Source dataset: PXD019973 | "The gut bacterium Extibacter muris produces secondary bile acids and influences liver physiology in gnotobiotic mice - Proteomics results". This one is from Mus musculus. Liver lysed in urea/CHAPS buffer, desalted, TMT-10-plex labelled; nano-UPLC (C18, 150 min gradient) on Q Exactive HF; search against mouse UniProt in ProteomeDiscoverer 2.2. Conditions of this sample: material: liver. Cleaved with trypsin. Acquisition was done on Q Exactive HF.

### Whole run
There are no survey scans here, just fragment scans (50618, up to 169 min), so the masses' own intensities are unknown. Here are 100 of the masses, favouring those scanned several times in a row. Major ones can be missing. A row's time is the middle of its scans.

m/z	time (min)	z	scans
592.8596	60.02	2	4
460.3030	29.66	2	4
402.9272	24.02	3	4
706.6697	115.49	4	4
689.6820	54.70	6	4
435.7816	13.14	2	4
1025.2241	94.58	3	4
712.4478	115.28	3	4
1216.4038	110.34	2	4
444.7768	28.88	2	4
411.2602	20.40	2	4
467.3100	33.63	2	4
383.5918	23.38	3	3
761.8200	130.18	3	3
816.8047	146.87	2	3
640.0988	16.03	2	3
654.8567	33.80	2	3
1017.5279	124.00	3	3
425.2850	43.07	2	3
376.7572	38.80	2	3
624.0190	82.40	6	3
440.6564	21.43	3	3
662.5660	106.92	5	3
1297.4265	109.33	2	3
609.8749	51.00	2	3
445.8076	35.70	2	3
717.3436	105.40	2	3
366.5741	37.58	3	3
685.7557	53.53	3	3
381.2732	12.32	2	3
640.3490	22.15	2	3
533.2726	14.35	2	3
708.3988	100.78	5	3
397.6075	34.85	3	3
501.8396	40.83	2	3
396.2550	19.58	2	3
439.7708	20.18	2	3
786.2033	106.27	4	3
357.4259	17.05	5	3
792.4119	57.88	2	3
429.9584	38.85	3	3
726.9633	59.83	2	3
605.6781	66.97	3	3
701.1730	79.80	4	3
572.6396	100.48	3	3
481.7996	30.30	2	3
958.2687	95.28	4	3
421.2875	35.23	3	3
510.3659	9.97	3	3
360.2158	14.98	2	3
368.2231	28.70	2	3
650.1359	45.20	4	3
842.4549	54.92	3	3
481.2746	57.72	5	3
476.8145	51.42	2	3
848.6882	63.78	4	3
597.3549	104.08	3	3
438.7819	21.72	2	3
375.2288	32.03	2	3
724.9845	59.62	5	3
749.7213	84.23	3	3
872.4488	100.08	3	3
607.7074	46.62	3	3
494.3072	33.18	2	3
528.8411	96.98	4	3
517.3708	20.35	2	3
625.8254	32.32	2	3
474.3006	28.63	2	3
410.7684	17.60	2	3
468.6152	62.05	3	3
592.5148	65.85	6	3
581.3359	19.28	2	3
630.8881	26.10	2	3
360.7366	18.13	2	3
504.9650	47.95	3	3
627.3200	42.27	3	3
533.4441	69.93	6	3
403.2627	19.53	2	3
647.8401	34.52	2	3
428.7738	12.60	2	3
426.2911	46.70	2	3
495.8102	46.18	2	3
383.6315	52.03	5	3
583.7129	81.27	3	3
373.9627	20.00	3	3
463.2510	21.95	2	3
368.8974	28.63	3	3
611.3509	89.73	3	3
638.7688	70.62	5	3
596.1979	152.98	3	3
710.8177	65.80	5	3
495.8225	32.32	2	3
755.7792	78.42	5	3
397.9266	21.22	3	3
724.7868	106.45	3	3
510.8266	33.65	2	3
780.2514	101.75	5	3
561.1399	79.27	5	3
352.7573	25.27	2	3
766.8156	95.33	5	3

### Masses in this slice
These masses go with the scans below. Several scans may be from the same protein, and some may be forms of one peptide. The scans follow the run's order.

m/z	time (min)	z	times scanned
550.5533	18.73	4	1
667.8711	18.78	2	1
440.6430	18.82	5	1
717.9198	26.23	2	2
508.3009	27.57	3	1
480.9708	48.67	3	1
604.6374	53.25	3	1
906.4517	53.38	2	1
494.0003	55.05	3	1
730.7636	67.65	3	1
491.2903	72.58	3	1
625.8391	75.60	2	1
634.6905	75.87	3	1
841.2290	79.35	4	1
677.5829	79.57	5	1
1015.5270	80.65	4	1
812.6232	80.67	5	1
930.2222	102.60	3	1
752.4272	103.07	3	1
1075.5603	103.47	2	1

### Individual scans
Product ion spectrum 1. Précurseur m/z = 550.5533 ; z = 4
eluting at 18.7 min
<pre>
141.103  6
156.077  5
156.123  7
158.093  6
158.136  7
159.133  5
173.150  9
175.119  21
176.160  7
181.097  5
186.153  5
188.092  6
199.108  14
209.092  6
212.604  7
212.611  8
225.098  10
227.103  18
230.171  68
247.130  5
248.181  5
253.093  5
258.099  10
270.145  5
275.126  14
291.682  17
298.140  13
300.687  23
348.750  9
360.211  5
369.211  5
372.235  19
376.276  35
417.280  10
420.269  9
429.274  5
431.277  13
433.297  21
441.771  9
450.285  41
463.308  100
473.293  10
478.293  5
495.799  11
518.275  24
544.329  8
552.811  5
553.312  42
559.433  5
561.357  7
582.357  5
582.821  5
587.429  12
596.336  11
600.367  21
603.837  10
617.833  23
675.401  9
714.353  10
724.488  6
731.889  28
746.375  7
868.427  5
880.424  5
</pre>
Annotated peaks:
m/z 225.098: HS internal
m/z 230.171: cleaved tag
m/z 247.130: HH-CO internal
m/z 253.093: DH internal
m/z 275.126: HH internal
m/z 291.682: y(3)-H2O^2+
m/z 300.687: y(3)^2+
m/z 360.211: y(4)-H2O^2+
m/z 376.276: y(1)
m/z 431.277: b(3)^2+
m/z 463.308: y(2)
m/z 495.799: b(4)^2+
m/z 553.312: b(5)^2+
m/z 559.433: a(1)
m/z 582.357: y(3)-H2O
m/z 587.429: b(1)
m/z 600.367: y(3)
m/z 617.833: b(6)^2+
m/z 724.488: b(2)
m/z 731.889: b(8)^2+
Top candidate: (+229.16)-K(+229.16)HHEDEIDHHSK(+229.16) (confidence 0.99)
From: ATPase inhibitor, mitochondrial (Atp5if1, O35143)

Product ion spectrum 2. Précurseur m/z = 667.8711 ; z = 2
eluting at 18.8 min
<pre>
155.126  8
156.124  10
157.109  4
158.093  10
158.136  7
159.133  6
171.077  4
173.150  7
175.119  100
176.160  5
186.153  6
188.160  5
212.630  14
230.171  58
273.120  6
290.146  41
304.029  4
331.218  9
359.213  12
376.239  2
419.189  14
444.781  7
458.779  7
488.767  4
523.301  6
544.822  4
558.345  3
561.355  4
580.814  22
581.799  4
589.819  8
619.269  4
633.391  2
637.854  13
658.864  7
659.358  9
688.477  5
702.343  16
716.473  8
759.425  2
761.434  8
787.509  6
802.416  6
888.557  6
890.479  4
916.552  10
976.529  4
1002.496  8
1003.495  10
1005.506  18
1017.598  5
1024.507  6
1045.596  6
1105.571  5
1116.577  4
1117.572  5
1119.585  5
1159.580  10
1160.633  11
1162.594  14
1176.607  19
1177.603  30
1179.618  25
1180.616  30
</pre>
Annotated peaks:
m/z 157.109: y(1)-H2O
m/z 158.093: y(1)-NH3
m/z 175.119: y(1)
m/z 230.171: cleaved tag
m/z 273.120: y(2)-NH3
m/z 290.146: y(2)
m/z 331.218: a(1)
m/z 359.213: b(1)
m/z 419.189: y(3)
m/z 458.779: b(4)^2+
m/z 488.767: y(6)^2+
m/z 523.301: b(5)^2+
m/z 558.345: K(+229.16)AE internal
m/z 580.814: b(6)^2+
m/z 619.269: y(5)
m/z 658.864: prec-H2O^2+
m/z 659.358: prec-NH3^2+
m/z 688.477: a(2)
m/z 716.473: b(2)
m/z 787.509: b(3)
m/z 888.557: a(4)
m/z 916.552: b(4)
m/z 976.529: y(6)
m/z 1017.598: a(5)
m/z 1045.596: b(5)
Top candidate: (+229.16)-EK(+229.16)AEEDR (confidence 0.99)
From: ATPase inhibitor, mitochondrial (Atp5if1, O35143)

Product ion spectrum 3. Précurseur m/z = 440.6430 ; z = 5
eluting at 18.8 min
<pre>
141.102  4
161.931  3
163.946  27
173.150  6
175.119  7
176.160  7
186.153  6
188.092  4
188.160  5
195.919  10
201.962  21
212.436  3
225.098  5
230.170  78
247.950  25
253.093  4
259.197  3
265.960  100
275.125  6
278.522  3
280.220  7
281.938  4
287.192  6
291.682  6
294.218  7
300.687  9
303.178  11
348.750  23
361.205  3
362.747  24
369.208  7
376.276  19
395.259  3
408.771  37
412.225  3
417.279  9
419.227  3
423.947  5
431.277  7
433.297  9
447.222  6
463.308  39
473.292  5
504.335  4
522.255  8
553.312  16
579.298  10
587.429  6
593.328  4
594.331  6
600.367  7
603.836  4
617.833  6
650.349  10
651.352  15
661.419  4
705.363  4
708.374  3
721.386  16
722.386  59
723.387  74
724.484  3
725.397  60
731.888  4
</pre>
The same neutral mass as scan 1, in a different charge state and at about the same time. The peaks in common include that scan's b(3)^2+, b(5)^2+, b(6)^2+, b(8)^2+, y(1), y(2), y(3) and y(3)^2+.
Annotated peaks:
m/z 230.170: cleaved tag
m/z 291.682: y(3)-H2O^2+
m/z 294.218: b(1)^2+
m/z 300.687: y(3)^2+
m/z 362.747: b(2)^2+
m/z 369.208: b(5)^3+
m/z 376.276: y(1)
m/z 412.225: b(6)^3+
m/z 431.277: b(3)^2+
m/z 463.308: y(2)
m/z 553.312: b(5)^2+
m/z 587.429: b(1)
m/z 600.367: y(3)
m/z 617.833: b(6)^2+
m/z 724.484: b(2)
m/z 731.888: b(8)^2+
Top candidate: (+229.16)-K(+229.16)HHEDEIDHHSK(+229.16) (confidence 0.99)
From: ATPase inhibitor, mitochondrial (Atp5if1, O35143)

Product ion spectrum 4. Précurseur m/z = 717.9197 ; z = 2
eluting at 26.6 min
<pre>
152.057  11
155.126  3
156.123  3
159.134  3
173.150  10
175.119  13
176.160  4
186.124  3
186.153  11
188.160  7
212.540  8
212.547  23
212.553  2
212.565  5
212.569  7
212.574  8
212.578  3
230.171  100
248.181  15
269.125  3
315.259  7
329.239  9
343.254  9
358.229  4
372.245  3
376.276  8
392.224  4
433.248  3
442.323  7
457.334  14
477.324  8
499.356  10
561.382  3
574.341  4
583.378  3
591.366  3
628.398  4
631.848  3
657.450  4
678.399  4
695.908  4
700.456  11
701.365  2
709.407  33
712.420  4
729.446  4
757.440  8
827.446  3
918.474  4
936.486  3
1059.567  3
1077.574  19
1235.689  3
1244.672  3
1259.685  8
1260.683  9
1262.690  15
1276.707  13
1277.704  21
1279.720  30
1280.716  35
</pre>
Annotated peaks:
m/z 230.171: cleaved tag
m/z 315.259: a(1)
m/z 343.254: b(1)
m/z 376.276: y(1)
m/z 477.324: y(2)
m/z 499.356: b(2)
m/z 574.341: y(3)-NH3
m/z 591.366: y(3)
m/z 628.398: b(3)
m/z 678.399: y(4)
m/z 709.407: prec-NH3^2+
m/z 729.446: a(4)
m/z 757.440: b(4)
m/z 827.446: b(5)-NH3
m/z 918.474: y(6)-H2O
m/z 936.486: y(6)
m/z 1059.567: b(7)
Top candidate: (+229.16)-IREESNTK(+229.16) (confidence 0.99)
From: Vigilin (Hdlbp, Q8VDJ3)

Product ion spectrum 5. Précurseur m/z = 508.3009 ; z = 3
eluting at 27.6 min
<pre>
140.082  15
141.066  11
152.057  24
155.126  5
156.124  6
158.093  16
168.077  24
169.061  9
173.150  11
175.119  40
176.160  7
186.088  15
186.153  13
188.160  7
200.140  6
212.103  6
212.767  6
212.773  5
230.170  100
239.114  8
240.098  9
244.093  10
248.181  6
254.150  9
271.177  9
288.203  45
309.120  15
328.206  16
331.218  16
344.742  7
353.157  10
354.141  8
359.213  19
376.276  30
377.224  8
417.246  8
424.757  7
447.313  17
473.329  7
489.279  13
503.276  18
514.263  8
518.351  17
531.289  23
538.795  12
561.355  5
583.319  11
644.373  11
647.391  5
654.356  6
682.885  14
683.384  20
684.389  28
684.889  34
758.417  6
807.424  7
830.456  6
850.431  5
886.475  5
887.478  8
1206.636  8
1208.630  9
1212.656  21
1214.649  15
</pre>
Annotated peaks:
m/z 230.170: cleaved tag
m/z 331.218: a(1)
m/z 359.213: b(1)
m/z 376.276: y(1)
m/z 447.313: y(2)
m/z 503.276: b(4)^2+
m/z 518.351: y(3)
m/z 538.795: b(5)^2+
m/z 647.391: y(4)
m/z 807.424: y(5)
Top candidate: (+229.16)-EK(+229.16)C(+57.02)EAAK(+229.16) (confidence 0.99)
From: Vigilin (Hdlbp, Q8VDJ3)

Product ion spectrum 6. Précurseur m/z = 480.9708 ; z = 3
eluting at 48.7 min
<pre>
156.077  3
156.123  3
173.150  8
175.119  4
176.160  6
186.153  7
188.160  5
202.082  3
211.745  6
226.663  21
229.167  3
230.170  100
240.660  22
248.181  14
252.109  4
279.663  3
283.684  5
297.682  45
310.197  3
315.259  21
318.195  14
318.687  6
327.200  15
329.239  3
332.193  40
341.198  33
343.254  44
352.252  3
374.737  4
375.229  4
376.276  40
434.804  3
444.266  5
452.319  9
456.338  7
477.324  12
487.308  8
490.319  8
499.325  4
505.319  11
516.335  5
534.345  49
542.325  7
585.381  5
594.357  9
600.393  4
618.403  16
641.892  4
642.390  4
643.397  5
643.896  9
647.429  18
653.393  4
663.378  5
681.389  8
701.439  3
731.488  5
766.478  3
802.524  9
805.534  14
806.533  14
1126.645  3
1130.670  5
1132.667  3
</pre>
Annotated peaks:
m/z 202.082: NS internal
m/z 230.170: cleaved tag
m/z 240.660: b(2)^2+
m/z 252.109: HN internal
m/z 297.682: b(3)^2+
m/z 315.259: a(1)
m/z 332.193: b(4)-H2O^2+
m/z 341.198: b(4)^2+
m/z 343.254: b(1)
m/z 376.276: y(1)
m/z 452.319: a(2)
m/z 477.324: y(2)
m/z 516.335: y(3)-H2O
m/z 534.345: y(3)
m/z 594.357: b(3)
m/z 647.429: y(4)
m/z 653.393: a(4)
m/z 663.378: b(4)-H2O
m/z 681.389: b(4)
Top candidate: (+229.16)-LHNSLIGTK(+229.16) (confidence 0.99)
From: Vigilin (Hdlbp, Q8VDJ3)

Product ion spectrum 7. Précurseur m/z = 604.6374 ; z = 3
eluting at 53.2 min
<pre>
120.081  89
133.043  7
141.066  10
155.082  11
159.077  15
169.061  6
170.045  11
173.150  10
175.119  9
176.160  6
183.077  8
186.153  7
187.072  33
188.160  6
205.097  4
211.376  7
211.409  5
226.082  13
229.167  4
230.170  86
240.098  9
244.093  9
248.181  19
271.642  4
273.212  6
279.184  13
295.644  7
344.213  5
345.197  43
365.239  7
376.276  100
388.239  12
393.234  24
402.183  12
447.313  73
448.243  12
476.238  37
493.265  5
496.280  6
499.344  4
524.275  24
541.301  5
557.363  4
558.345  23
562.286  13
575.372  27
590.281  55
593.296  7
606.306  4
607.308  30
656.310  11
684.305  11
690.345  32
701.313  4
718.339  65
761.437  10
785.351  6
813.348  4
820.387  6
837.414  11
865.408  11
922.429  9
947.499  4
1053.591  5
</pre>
Annotated peaks:
m/z 120.081: imm. F
m/z 159.077: GE-CO internal
m/z 169.061: GE-H2O internal
m/z 187.072: GE internal
m/z 205.097: FG internal
m/z 226.082: GEG-H2O internal
m/z 230.170: cleaved tag
m/z 244.093: GEG internal
m/z 345.197: b(1)
m/z 376.276: y(1)
m/z 447.313: y(2)
m/z 448.243: a(2)
m/z 476.238: b(2)
m/z 557.363: y(3)-H2O
m/z 558.345: y(3)-NH3
m/z 562.286: a(3)
m/z 575.372: y(3)
m/z 590.281: b(3)
m/z 690.345: a(4)
m/z 701.313: b(4)-NH3
m/z 718.339: b(4)
m/z 761.437: y(5)
m/z 837.414: a(5)
m/z 865.408: b(5)
m/z 922.429: b(6)
m/z 947.499: y(7)
Top candidate: (+229.16)-DMNQFGEGEQAK(+229.16) (confidence 0.99)
From: Vigilin (Hdlbp, Q8VDJ3)

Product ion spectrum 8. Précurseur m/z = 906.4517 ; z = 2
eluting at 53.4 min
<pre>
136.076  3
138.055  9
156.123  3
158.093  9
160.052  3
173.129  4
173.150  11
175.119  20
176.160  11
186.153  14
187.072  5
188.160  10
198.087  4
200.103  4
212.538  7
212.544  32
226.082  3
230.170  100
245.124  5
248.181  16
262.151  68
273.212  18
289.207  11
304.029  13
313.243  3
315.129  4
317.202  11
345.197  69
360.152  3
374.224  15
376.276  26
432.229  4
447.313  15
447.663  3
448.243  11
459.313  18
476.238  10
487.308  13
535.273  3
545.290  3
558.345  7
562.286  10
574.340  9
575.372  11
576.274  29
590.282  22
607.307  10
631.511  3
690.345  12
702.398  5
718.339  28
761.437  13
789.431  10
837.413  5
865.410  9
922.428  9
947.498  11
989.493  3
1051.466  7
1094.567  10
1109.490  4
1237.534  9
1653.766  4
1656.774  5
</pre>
The same neutral mass as scan 7, at another charge and at about the same time. Recurring here: that scan's b(4), b(5), b(6), y(1), y(2), y(3), y(5) and y(7).
Annotated peaks:
m/z 230.170: cleaved tag
m/z 315.129: GEQ internal
m/z 317.202: a(1)
m/z 345.197: b(1)
m/z 376.276: y(1)
m/z 447.313: y(2)
m/z 448.243: a(2)
m/z 476.238: b(2)
m/z 558.345: y(3)-NH3
m/z 562.286: a(3)
m/z 575.372: y(3)
m/z 590.282: b(3)
m/z 690.345: a(4)
m/z 718.339: b(4)
m/z 761.437: y(5)
m/z 837.413: a(5)
m/z 865.410: b(5)
m/z 922.428: b(6)
m/z 947.498: y(7)
m/z 1051.466: b(7)
m/z 1094.567: y(8)
m/z 1237.534: b(9)
Top candidate: (+229.16)-DMNQFGEGEQAK(+229.16) (confidence 0.99)
From: Vigilin (Hdlbp, Q8VDJ3)

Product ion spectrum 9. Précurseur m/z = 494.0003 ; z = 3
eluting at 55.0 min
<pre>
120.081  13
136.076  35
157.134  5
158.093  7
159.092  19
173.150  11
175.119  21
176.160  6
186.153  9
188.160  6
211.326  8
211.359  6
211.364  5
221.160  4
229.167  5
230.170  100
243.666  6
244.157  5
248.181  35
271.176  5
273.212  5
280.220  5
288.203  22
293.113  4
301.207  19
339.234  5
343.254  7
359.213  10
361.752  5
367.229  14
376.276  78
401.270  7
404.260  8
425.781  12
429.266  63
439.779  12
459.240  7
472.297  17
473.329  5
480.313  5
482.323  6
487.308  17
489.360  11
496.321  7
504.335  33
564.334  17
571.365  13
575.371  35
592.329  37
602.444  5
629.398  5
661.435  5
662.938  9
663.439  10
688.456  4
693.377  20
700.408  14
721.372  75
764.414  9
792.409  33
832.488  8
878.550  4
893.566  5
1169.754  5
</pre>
Annotated peaks:
m/z 136.076: imm. Y
m/z 230.170: cleaved tag
m/z 376.276: y(1)
m/z 404.260: b(3)^2+
m/z 439.779: b(4)^2+
m/z 489.360: y(2)
m/z 496.321: b(5)^2+
m/z 602.444: y(3)
m/z 878.550: b(4)
m/z 893.566: y(6)
Top candidate: (+229.16)-K(+229.16)YGALLK(+229.16) (confidence 0.99)
From: Dimethylglycine dehydrogenase, mitochondrial (Dmgdh, Q9DBT9)
Probably mixed in: (+229.16)-AQYEALAQK(+229.16), 3+, precursor 493.96. Ions: b(2) 429.266, y(2) 504.335, y(3) 575.371, b(3) 592.329, y(4) 688.456, b(4) 721.372, b(5) 792.409

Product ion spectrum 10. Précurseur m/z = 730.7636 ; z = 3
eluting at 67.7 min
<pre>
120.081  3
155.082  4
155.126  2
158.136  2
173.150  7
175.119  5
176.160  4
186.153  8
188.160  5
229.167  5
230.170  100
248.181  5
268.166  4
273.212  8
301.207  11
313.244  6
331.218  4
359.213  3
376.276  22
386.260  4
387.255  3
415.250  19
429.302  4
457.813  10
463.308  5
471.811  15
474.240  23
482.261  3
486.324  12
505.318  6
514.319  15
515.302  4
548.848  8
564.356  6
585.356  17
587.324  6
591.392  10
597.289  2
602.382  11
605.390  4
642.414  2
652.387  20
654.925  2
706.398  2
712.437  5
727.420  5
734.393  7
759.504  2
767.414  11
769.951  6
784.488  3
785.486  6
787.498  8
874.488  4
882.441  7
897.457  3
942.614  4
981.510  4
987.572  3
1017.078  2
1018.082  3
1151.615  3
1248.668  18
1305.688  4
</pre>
Annotated peaks:
m/z 120.081: imm. F
m/z 155.082: PG internal
m/z 230.170: cleaved tag
m/z 268.166: PGL internal
m/z 273.212: a(1)
m/z 301.207: b(1)
m/z 376.276: y(1)
m/z 387.255: a(2)
m/z 415.250: b(2)
m/z 429.302: AK(+229.16) internal
m/z 471.811: b(5)^2+
m/z 482.261: PGLVD internal
m/z 486.324: a(3)
m/z 505.318: y(2)
m/z 514.319: b(3)
m/z 548.848: b(7)^2+
m/z 585.356: b(4)
m/z 597.289: PGLVDD internal
m/z 605.390: b(8)^2+
m/z 642.414: NVAK(+229.16) internal
m/z 652.387: y(3)
m/z 654.925: b(9)^2+
m/z 712.437: b(10)^2+
m/z 767.414: y(4)
m/z 769.951: b(11)^2+
m/z 882.441: y(5)
m/z 942.614: b(5)
m/z 981.510: y(6)
m/z 1151.615: y(8)
m/z 1248.668: y(9)
Top candidate: (+229.16)-ANVAK(+229.16)PGLVDDFEK(+229.16) (confidence 0.99)
From: ATP synthase peripheral stalk subunit d, mitochondrial (Atp5pd, Q9DCX2)
Probably mixed in: (+229.16)-EDIFYTSK(+229.16), 2+, precursor 730.90. Ions: y(2) 463.308, b(2) 474.240, y(3) 564.356, b(3) 587.324, y(4) 727.420, b(4) 734.393, y(5) 874.488, b(5) 897.457, y(6) 987.572

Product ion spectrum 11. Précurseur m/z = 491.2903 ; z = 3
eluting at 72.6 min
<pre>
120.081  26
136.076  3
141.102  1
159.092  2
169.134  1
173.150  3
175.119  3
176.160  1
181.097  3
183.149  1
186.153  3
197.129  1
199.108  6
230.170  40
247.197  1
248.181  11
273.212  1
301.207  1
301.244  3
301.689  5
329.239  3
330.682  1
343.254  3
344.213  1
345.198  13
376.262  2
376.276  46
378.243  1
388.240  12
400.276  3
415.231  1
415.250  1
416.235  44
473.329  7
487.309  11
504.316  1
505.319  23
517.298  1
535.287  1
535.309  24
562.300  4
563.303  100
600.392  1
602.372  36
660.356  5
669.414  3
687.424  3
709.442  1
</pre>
Annotated peaks:
m/z 120.081: imm. F
m/z 230.170: cleaved tag
m/z 301.689: y(3)^2+
m/z 345.198: b(1)
m/z 376.276: y(1)
m/z 388.240: a(2)
m/z 416.235: b(2)
m/z 487.309: y(2)-H2O
m/z 505.319: y(2)
m/z 535.309: a(3)
m/z 563.303: b(3)
m/z 602.372: y(3)
m/z 660.356: b(4)
Top candidate: (+229.16)-DAFPPLPEK(+229.16) (confidence 0.99)
From: Vigilin (Hdlbp, Q8VDJ3)

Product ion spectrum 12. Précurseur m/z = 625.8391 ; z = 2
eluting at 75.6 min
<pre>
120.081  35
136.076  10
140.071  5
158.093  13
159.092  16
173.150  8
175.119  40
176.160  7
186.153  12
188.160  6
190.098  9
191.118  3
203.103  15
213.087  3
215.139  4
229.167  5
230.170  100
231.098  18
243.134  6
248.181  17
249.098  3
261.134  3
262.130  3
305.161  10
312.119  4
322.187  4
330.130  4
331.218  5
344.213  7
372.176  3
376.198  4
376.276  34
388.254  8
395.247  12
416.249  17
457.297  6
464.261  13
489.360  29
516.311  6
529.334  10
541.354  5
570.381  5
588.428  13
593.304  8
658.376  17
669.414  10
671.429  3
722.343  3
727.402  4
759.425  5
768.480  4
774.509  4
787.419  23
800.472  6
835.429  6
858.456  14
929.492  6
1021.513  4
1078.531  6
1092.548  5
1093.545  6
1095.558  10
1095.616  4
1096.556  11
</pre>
Annotated peaks:
m/z 120.081: imm. F
m/z 158.093: y(1)-NH3
m/z 159.092: imm. W
m/z 175.119: y(1)
m/z 230.170: cleaved tag
m/z 305.161: y(2)-NH3
m/z 312.119: EEA-H2O internal
m/z 322.187: y(2)
m/z 330.130: EEA internal
m/z 372.176: IEE internal
m/z 376.198: y(3)-NH3
m/z 388.254: a(1)
m/z 416.249: b(1)
m/z 464.261: y(4)
m/z 529.334: b(2)
m/z 593.304: y(5)
m/z 658.376: b(3)
m/z 722.343: y(6)
m/z 759.425: a(4)
m/z 787.419: b(4)
m/z 835.429: y(7)
m/z 858.456: b(5)
m/z 929.492: b(6)
Top candidate: (+229.16)-WIEEAAFR (confidence 0.99)
From: Dimethylglycine dehydrogenase, mitochondrial (Dmgdh, Q9DBT9)

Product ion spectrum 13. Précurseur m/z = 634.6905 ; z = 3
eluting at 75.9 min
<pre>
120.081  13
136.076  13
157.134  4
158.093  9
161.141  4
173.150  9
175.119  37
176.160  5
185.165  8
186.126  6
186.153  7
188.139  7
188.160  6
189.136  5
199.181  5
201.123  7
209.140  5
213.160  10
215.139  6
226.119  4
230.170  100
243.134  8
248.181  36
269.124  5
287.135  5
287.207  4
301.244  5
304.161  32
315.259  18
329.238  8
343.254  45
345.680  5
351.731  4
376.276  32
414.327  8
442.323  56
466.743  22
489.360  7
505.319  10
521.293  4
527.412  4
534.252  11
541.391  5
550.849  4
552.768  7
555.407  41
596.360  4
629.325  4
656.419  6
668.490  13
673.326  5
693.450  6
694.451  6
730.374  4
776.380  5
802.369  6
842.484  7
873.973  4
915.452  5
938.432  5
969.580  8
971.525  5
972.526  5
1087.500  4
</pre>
Annotated peaks: none
Top candidate: none found

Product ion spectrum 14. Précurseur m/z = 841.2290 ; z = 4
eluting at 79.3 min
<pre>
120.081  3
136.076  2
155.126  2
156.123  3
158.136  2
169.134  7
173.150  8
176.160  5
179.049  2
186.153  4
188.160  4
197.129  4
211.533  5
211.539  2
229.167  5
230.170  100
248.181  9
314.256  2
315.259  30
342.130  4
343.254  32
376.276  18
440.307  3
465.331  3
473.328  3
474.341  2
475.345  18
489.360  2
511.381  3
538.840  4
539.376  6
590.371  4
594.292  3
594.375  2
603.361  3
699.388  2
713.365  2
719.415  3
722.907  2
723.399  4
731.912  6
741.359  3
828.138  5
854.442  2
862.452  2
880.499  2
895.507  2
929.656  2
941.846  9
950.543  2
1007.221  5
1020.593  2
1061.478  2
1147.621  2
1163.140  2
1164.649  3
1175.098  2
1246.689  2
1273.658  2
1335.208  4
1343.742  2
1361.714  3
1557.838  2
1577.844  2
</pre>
Annotated peaks:
m/z 136.076: imm. Y
m/z 169.134: PV-CO internal
m/z 197.129: PV internal
m/z 230.170: cleaved tag
m/z 315.259: a(1)
m/z 342.130: PED internal
m/z 343.254: b(1)
m/z 376.276: y(1)
m/z 440.307: b(2)
m/z 475.345: y(2)
m/z 511.381: a(3)
m/z 538.840: y(5)^2+
m/z 539.376: b(3)
m/z 590.371: y(3)
m/z 603.361: y(6)^2+
m/z 699.388: PEDK(+229.16) internal
m/z 719.415: y(4)
m/z 722.907: y(8)-H2O^2+
m/z 723.399: y(8)-NH3^2+
m/z 731.912: y(8)^2+
m/z 828.138: y(15)^3+
m/z 862.452: PEDK(+229.16)Y internal
m/z 880.499: b(6)
m/z 895.507: y(11)^2+
m/z 941.846: y(18)^3+
m/z 950.543: b(13)^2+
m/z 1007.221: y(20)^3+
m/z 1577.844: y(9)
Top candidate: (+229.16)-IPVPEDK(+229.16)YTALVDQEEK(+229.16)EDVK(+229.16) (confidence 0.99)
From: ATP synthase peripheral stalk subunit d, mitochondrial (Atp5pd, Q9DCX2)

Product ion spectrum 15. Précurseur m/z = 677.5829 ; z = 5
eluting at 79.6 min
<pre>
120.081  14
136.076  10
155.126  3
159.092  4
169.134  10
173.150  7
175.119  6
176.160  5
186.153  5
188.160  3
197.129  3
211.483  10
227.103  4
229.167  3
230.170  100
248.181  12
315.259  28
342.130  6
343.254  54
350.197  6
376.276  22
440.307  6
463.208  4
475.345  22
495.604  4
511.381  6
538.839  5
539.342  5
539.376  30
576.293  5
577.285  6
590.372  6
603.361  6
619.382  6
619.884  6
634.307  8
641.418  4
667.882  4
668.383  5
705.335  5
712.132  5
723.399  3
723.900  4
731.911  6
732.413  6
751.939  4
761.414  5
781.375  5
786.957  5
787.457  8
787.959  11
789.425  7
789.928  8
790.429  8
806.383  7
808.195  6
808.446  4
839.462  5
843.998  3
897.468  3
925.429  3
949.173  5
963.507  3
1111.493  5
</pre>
Against scan 14, this peptide measures about 21.99 Da heavier. Recurring here: scan 14's b(2), b(3), y(1), y(2), y(3), y(5)^2+, y(6)^2+ and y(8)^2+. Shifted by that mass, divided by the ion's charge: scan 14's y(18)^3+ to 949.173.
Annotated peaks:
m/z 136.076: imm. Y
m/z 230.170: cleaved tag
m/z 315.259: a(1)
m/z 342.130: PED internal
m/z 343.254: b(1)
m/z 376.276: y(1)
m/z 440.307: b(2)
m/z 475.345: y(2)
m/z 511.381: a(3)
m/z 538.839: y(5)^2+
m/z 539.342: y(5)^2+ 13C
m/z 539.376: b(3)
m/z 590.372: y(3)
m/z 603.361: y(6)^2+
m/z 619.382: b(7)^2+
m/z 619.884: b(7)^2+ 13C
m/z 667.882: y(7)^2+
m/z 668.383: y(7)^2+ 13C
m/z 723.399: y(8)-NH3^2+
m/z 723.900: y(8)-NH3^2+ 13C
m/z 731.911: y(8)^2+
m/z 732.413: y(8)^2+ 13C
m/z 786.957: b(10)^2+
m/z 787.457: b(10)^2+ 13C
m/z 787.959: b(10)^2+ 13C2
m/z 949.173: y(18)^3+
Top candidate: (+229.16)-IPVPEDK(+229.16)YTALVDQEEK(+229.16)EDVK(+229.16) plus a sodium ion in place of a proton (+21.982 Da), site not determined (confidence 0.90)
From: ATP synthase peripheral stalk subunit d, mitochondrial (Atp5pd, Q9DCX2)

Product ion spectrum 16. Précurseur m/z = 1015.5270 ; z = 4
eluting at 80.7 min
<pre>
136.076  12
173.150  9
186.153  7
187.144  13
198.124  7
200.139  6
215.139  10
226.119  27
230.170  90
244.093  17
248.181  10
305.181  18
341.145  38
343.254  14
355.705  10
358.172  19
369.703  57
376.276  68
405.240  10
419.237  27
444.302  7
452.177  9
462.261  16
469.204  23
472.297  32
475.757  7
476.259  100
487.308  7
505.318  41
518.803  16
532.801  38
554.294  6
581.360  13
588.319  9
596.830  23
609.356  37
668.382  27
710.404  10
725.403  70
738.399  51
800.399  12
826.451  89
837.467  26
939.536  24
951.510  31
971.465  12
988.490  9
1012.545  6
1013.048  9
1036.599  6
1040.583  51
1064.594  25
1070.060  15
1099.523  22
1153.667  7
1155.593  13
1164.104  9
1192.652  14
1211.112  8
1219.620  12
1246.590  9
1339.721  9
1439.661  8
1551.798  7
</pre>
Annotated peaks:
m/z 136.076: imm. Y
m/z 187.144: IT-CO internal
m/z 198.124: QP-CO internal
m/z 215.139: IT internal
m/z 226.119: QP internal
m/z 230.170: cleaved tag
m/z 244.093: QD internal
m/z 305.181: b(3)^2+
m/z 341.145: PQD internal
m/z 343.254: b(1)
m/z 369.703: b(4)^2+
m/z 376.276: y(1)
m/z 419.237: b(5)^2+
m/z 444.302: a(2)
m/z 469.204: QPQD internal
m/z 472.297: b(2)
m/z 476.259: b(6)^2+
m/z 487.308: y(2)-H2O
m/z 505.318: y(2)
m/z 532.801: b(7)^2+
m/z 581.360: a(3)
m/z 588.319: b(8)-NH3^2+
m/z 596.830: b(8)^2+
m/z 609.356: b(3)
m/z 668.382: y(3)
m/z 710.404: a(4)
m/z 725.403: y(4)
m/z 738.399: b(4)
m/z 800.399: PDK(+229.16)DD internal
m/z 826.451: y(5)
m/z 837.467: b(5)
m/z 939.536: y(6)
m/z 951.510: b(6)
m/z 1012.545: b(13)^2+
m/z 1013.048: b(13)^2+ 13C
m/z 1036.599: a(7)
m/z 1040.583: y(7)
m/z 1064.594: b(7)
m/z 1070.060: b(14)^2+
m/z 1153.667: y(8)
m/z 1155.593: b(16)^2+
m/z 1192.652: b(8)
m/z 1211.112: b(17)-NH3^2+
m/z 1219.620: b(17)^2+
m/z 1339.721: b(9)
m/z 1551.798: b(11)
Top candidate: (+229.16)-LEHEVNIQFPDK(+229.16)DDGNQPQDQITITGYEK(+229.16) (confidence 0.99)
From: Vigilin (Hdlbp, Q8VDJ3)

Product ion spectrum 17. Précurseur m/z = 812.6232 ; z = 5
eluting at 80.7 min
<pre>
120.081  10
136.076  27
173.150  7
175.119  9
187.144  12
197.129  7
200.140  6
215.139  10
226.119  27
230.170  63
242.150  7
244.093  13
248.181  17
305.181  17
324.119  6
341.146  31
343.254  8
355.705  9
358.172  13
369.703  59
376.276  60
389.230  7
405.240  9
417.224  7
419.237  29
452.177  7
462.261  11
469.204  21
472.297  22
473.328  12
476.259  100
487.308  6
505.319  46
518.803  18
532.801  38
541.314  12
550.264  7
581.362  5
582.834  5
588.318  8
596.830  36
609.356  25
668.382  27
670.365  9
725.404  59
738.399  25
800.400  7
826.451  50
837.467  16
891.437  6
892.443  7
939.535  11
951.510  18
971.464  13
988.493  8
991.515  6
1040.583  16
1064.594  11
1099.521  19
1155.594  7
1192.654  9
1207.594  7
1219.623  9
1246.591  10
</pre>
The same neutral mass as scan 16, in a different charge state and at about the same time. Recurring here: that scan's b(17)^2+, y(1), y(2), y(3), y(4), y(5), y(6) and y(7).
Annotated peaks:
m/z 120.081: imm. F
m/z 136.076: imm. Y
m/z 187.144: IT-CO internal
m/z 197.129: IT-H2O internal
m/z 215.139: IT internal
m/z 226.119: QP internal
m/z 230.170: cleaved tag
m/z 242.150: IQ internal
m/z 244.093: QD internal
m/z 305.181: b(3)^2+
m/z 341.146: PQD internal
m/z 343.254: b(1)
m/z 369.703: b(4)^2+
m/z 376.276: y(1)
m/z 419.237: b(5)^2+
m/z 469.204: QPQD internal
m/z 472.297: b(2)
m/z 476.259: b(6)^2+
m/z 487.308: y(2)-H2O
m/z 505.319: y(2)
m/z 532.801: b(7)^2+
m/z 581.362: a(3)
m/z 588.318: b(8)-NH3^2+
m/z 596.830: b(8)^2+
m/z 609.356: b(3)
m/z 668.382: y(3)
m/z 670.365: b(9)^2+
m/z 725.404: y(4)
m/z 738.399: b(4)
m/z 800.400: PDK(+229.16)DD internal
m/z 826.451: y(5)
m/z 837.467: b(5)
m/z 939.535: y(6)
m/z 951.510: b(6)
m/z 1040.583: y(7)
m/z 1064.594: b(7)
m/z 1155.594: b(16)^2+
m/z 1192.654: b(8)
m/z 1219.623: b(17)^2+
Top candidate: (+229.16)-LEHEVNIQFPDK(+229.16)DDGNQPQDQITITGYEK(+229.16) (confidence 0.99)
From: Vigilin (Hdlbp, Q8VDJ3)

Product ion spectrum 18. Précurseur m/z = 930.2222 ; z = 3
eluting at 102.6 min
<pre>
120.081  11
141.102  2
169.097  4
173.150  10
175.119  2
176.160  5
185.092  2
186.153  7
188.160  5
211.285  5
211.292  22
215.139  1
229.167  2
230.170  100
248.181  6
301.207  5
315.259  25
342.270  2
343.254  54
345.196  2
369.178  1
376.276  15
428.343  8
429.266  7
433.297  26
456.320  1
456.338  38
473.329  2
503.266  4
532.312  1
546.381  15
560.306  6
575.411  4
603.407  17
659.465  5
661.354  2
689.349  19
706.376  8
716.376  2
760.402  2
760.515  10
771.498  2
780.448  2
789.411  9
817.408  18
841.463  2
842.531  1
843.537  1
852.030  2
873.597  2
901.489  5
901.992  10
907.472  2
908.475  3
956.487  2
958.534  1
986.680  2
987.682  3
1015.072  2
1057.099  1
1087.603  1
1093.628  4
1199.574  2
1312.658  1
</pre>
Annotated peaks:
m/z 120.081: imm. F
m/z 141.102: PA-CO internal
m/z 169.097: PA internal
m/z 215.139: IT internal
m/z 230.170: cleaved tag
m/z 315.259: a(1)
m/z 343.254: b(1)
m/z 369.178: PAAE internal
m/z 376.276: y(1)
m/z 428.343: a(2)
m/z 433.297: y(2)
m/z 456.338: b(2)
m/z 546.381: y(3)
m/z 575.411: a(3)
m/z 603.407: b(3)
m/z 659.465: y(4)
m/z 716.376: DK(+229.16)DQ internal
m/z 760.515: y(5)
m/z 771.498: b(5)
m/z 841.463: PAAEDK(+229.16) internal
m/z 842.531: b(6)
m/z 843.537: b(6) 13C
m/z 873.597: y(6)
m/z 901.489: b(12)^2+
m/z 901.992: b(12)^2+ 13C
m/z 986.680: y(7)
m/z 987.682: y(7) 13C
Top candidate: (+229.16)-IIFPAAEDK(+229.16)DQDLITIIGK(+229.16) at M+1 (confidence 0.75); alternatively (+229.16)-IIFPAAEDK(+229.16)DQ(+0.98)DLITIIGK(+229.16) (confidence 0.10)
The 1 Da shift has two readings: isotope or deamidation.
From: Vigilin (Hdlbp, Q8VDJ3)

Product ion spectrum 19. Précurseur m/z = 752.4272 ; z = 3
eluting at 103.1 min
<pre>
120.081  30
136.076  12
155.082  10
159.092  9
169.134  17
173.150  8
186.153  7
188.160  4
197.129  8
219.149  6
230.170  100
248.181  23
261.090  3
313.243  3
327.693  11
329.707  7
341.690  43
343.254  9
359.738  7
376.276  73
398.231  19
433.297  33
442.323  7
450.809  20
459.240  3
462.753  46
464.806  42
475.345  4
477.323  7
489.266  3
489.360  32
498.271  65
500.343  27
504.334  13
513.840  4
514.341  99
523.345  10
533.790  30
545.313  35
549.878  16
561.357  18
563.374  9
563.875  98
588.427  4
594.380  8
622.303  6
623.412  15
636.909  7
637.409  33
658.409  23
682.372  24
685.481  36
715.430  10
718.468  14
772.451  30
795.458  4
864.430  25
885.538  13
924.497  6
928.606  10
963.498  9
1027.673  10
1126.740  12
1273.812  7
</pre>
Annotated peaks:
m/z 230.170: cleaved tag
m/z 341.690: b(4)^2+
m/z 343.254: b(1)
m/z 376.276: y(1)
m/z 398.231: b(5)^2+
m/z 462.753: b(6)^2+
m/z 489.266: b(7)-H2O^2+
m/z 489.360: y(2)
m/z 498.271: b(7)^2+
m/z 533.790: b(8)^2+
m/z 545.313: b(3)
m/z 588.427: y(3)
m/z 682.372: b(4)
m/z 685.481: y(4)
m/z 795.458: b(5)
m/z 924.497: b(6)
Top candidate: (+229.16)-ISDHLEAAMEMIPVLK(+229.16) (confidence 0.90)
From: Dimethylglycine dehydrogenase, mitochondrial (Dmgdh, Q9DBT9)

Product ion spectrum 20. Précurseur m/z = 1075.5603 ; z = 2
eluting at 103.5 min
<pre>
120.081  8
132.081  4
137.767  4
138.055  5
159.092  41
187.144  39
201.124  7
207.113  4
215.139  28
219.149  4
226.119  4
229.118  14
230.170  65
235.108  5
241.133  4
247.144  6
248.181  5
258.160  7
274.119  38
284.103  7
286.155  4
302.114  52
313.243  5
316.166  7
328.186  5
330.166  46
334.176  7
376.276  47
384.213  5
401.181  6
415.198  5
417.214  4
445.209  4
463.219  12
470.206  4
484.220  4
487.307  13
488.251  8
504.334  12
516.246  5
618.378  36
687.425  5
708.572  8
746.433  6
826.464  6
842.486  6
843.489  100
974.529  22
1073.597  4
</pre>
Annotated peaks:
m/z 120.081: imm. F
m/z 159.092: imm. W
m/z 187.144: a(2)
m/z 201.124: ID-CO internal
m/z 207.113: SF-CO internal
m/z 215.139: b(2)
m/z 219.149: FV-CO internal
m/z 226.119: PQ internal
m/z 229.118: ID internal
m/z 230.170: cleaved tag
m/z 235.108: SF internal
m/z 247.144: FV internal
m/z 258.160: WV-CO internal
m/z 274.119: DW-CO internal
m/z 286.155: WV internal
m/z 302.114: DW internal
m/z 316.166: VSF-H2O internal
m/z 328.186: VEV internal
m/z 330.166: b(3)
m/z 334.176: VSF internal
m/z 376.276: y(1)
m/z 401.181: DWV internal
m/z 415.198: IDW internal
m/z 463.219: SFVE internal
m/z 487.307: y(2)-NH3
m/z 488.251: a(4)
m/z 504.334: y(2)
m/z 516.246: b(4)
m/z 618.378: y(3)
m/z 746.433: y(4)
m/z 826.464: y(5)-NH3
m/z 843.489: y(5)
m/z 974.529: y(6)
m/z 1073.597: y(7)
Top candidate: TIDWVSFVEVMPQNQK(+229.16) (confidence 0.99)
From: ATP synthase peripheral stalk subunit d, mitochondrial (Atp5pd, Q9DCX2)

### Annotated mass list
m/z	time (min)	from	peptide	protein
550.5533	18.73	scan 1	(+229.16)-K(+229.16)HHEDEIDHHSK(+229.16)	Atp5if1
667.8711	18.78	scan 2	(+229.16)-EK(+229.16)AEEDR	Atp5if1
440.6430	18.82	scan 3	(+229.16)-K(+229.16)HHEDEIDHHSK(+229.16)	Atp5if1
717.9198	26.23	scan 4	(+229.16)-IREESNTK(+229.16)	Hdlbp
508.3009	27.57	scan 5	(+229.16)-EK(+229.16)C(+57.02)EAAK(+229.16)	Hdlbp
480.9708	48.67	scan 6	(+229.16)-LHNSLIGTK(+229.16)	Hdlbp
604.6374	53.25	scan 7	(+229.16)-DMNQFGEGEQAK(+229.16)	Hdlbp
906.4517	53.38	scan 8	(+229.16)-DMNQFGEGEQAK(+229.16)	Hdlbp
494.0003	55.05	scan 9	(+229.16)-K(+229.16)YGALLK(+229.16)	Dmgdh
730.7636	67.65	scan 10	(+229.16)-ANVAK(+229.16)PGLVDDFEK(+229.16)	Atp5pd
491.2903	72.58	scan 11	(+229.16)-DAFPPLPEK(+229.16)	Hdlbp
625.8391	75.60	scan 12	(+229.16)-WIEEAAFR	Dmgdh
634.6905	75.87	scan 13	unassigned	-
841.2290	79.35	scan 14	(+229.16)-IPVPEDK(+229.16)YTALVDQEEK(+229.16)EDVK(+229.16)	Atp5pd
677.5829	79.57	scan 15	(+229.16)-IPVPEDK(+229.16)YTALVDQEEK(+229.16)EDVK(+229.16) + a sodium ion in place of a proton (+21.982 Da) (site open)	Atp5pd
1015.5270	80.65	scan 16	(+229.16)-LEHEVNIQFPDK(+229.16)DDGNQPQDQITITGYEK(+229.16)	Hdlbp
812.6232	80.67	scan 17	(+229.16)-LEHEVNIQFPDK(+229.16)DDGNQPQDQITITGYEK(+229.16)	Hdlbp
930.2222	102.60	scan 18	(+229.16)-IIFPAAEDK(+229.16)DQDLITIIGK(+229.16) at M+1 (uncertain)	Hdlbp
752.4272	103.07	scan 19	(+229.16)-ISDHLEAAMEMIPVLK(+229.16)	Dmgdh
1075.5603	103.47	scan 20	TIDWVSFVEVMPQNQK(+229.16)	Atp5pd

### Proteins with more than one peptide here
- Scans 1, 2 and 3: 2 peptides of ATPase inhibitor, mitochondrial (Atp5if1, O35143). These scans cover residues 51-57 and 72-83 of its 106 residues.
- Scans 4, 5, 6, 7, 8, 11, 16, 17 and 18: 7 peptides of Vigilin (Hdlbp, Q8VDJ3). These scans cover residues 42-50, 91-102, 607-614, 664-672, 761-779, 958-964 and 1080-1108 of its 1268 residues.
- Scans 9, 12 and 19: 3 peptides of Dimethylglycine dehydrogenase, mitochondrial (Dmgdh, Q9DBT9). These scans cover residues 201-207, 338-353 and 599-606 of its 869 residues.
- Scans 10, 14, 15 and 20: 3 peptides of ATP synthase peripheral stalk subunit d, mitochondrial (Atp5pd, Q9DCX2). These scans cover residues 10-25, 59-72 and 79-99 of its 161 residues.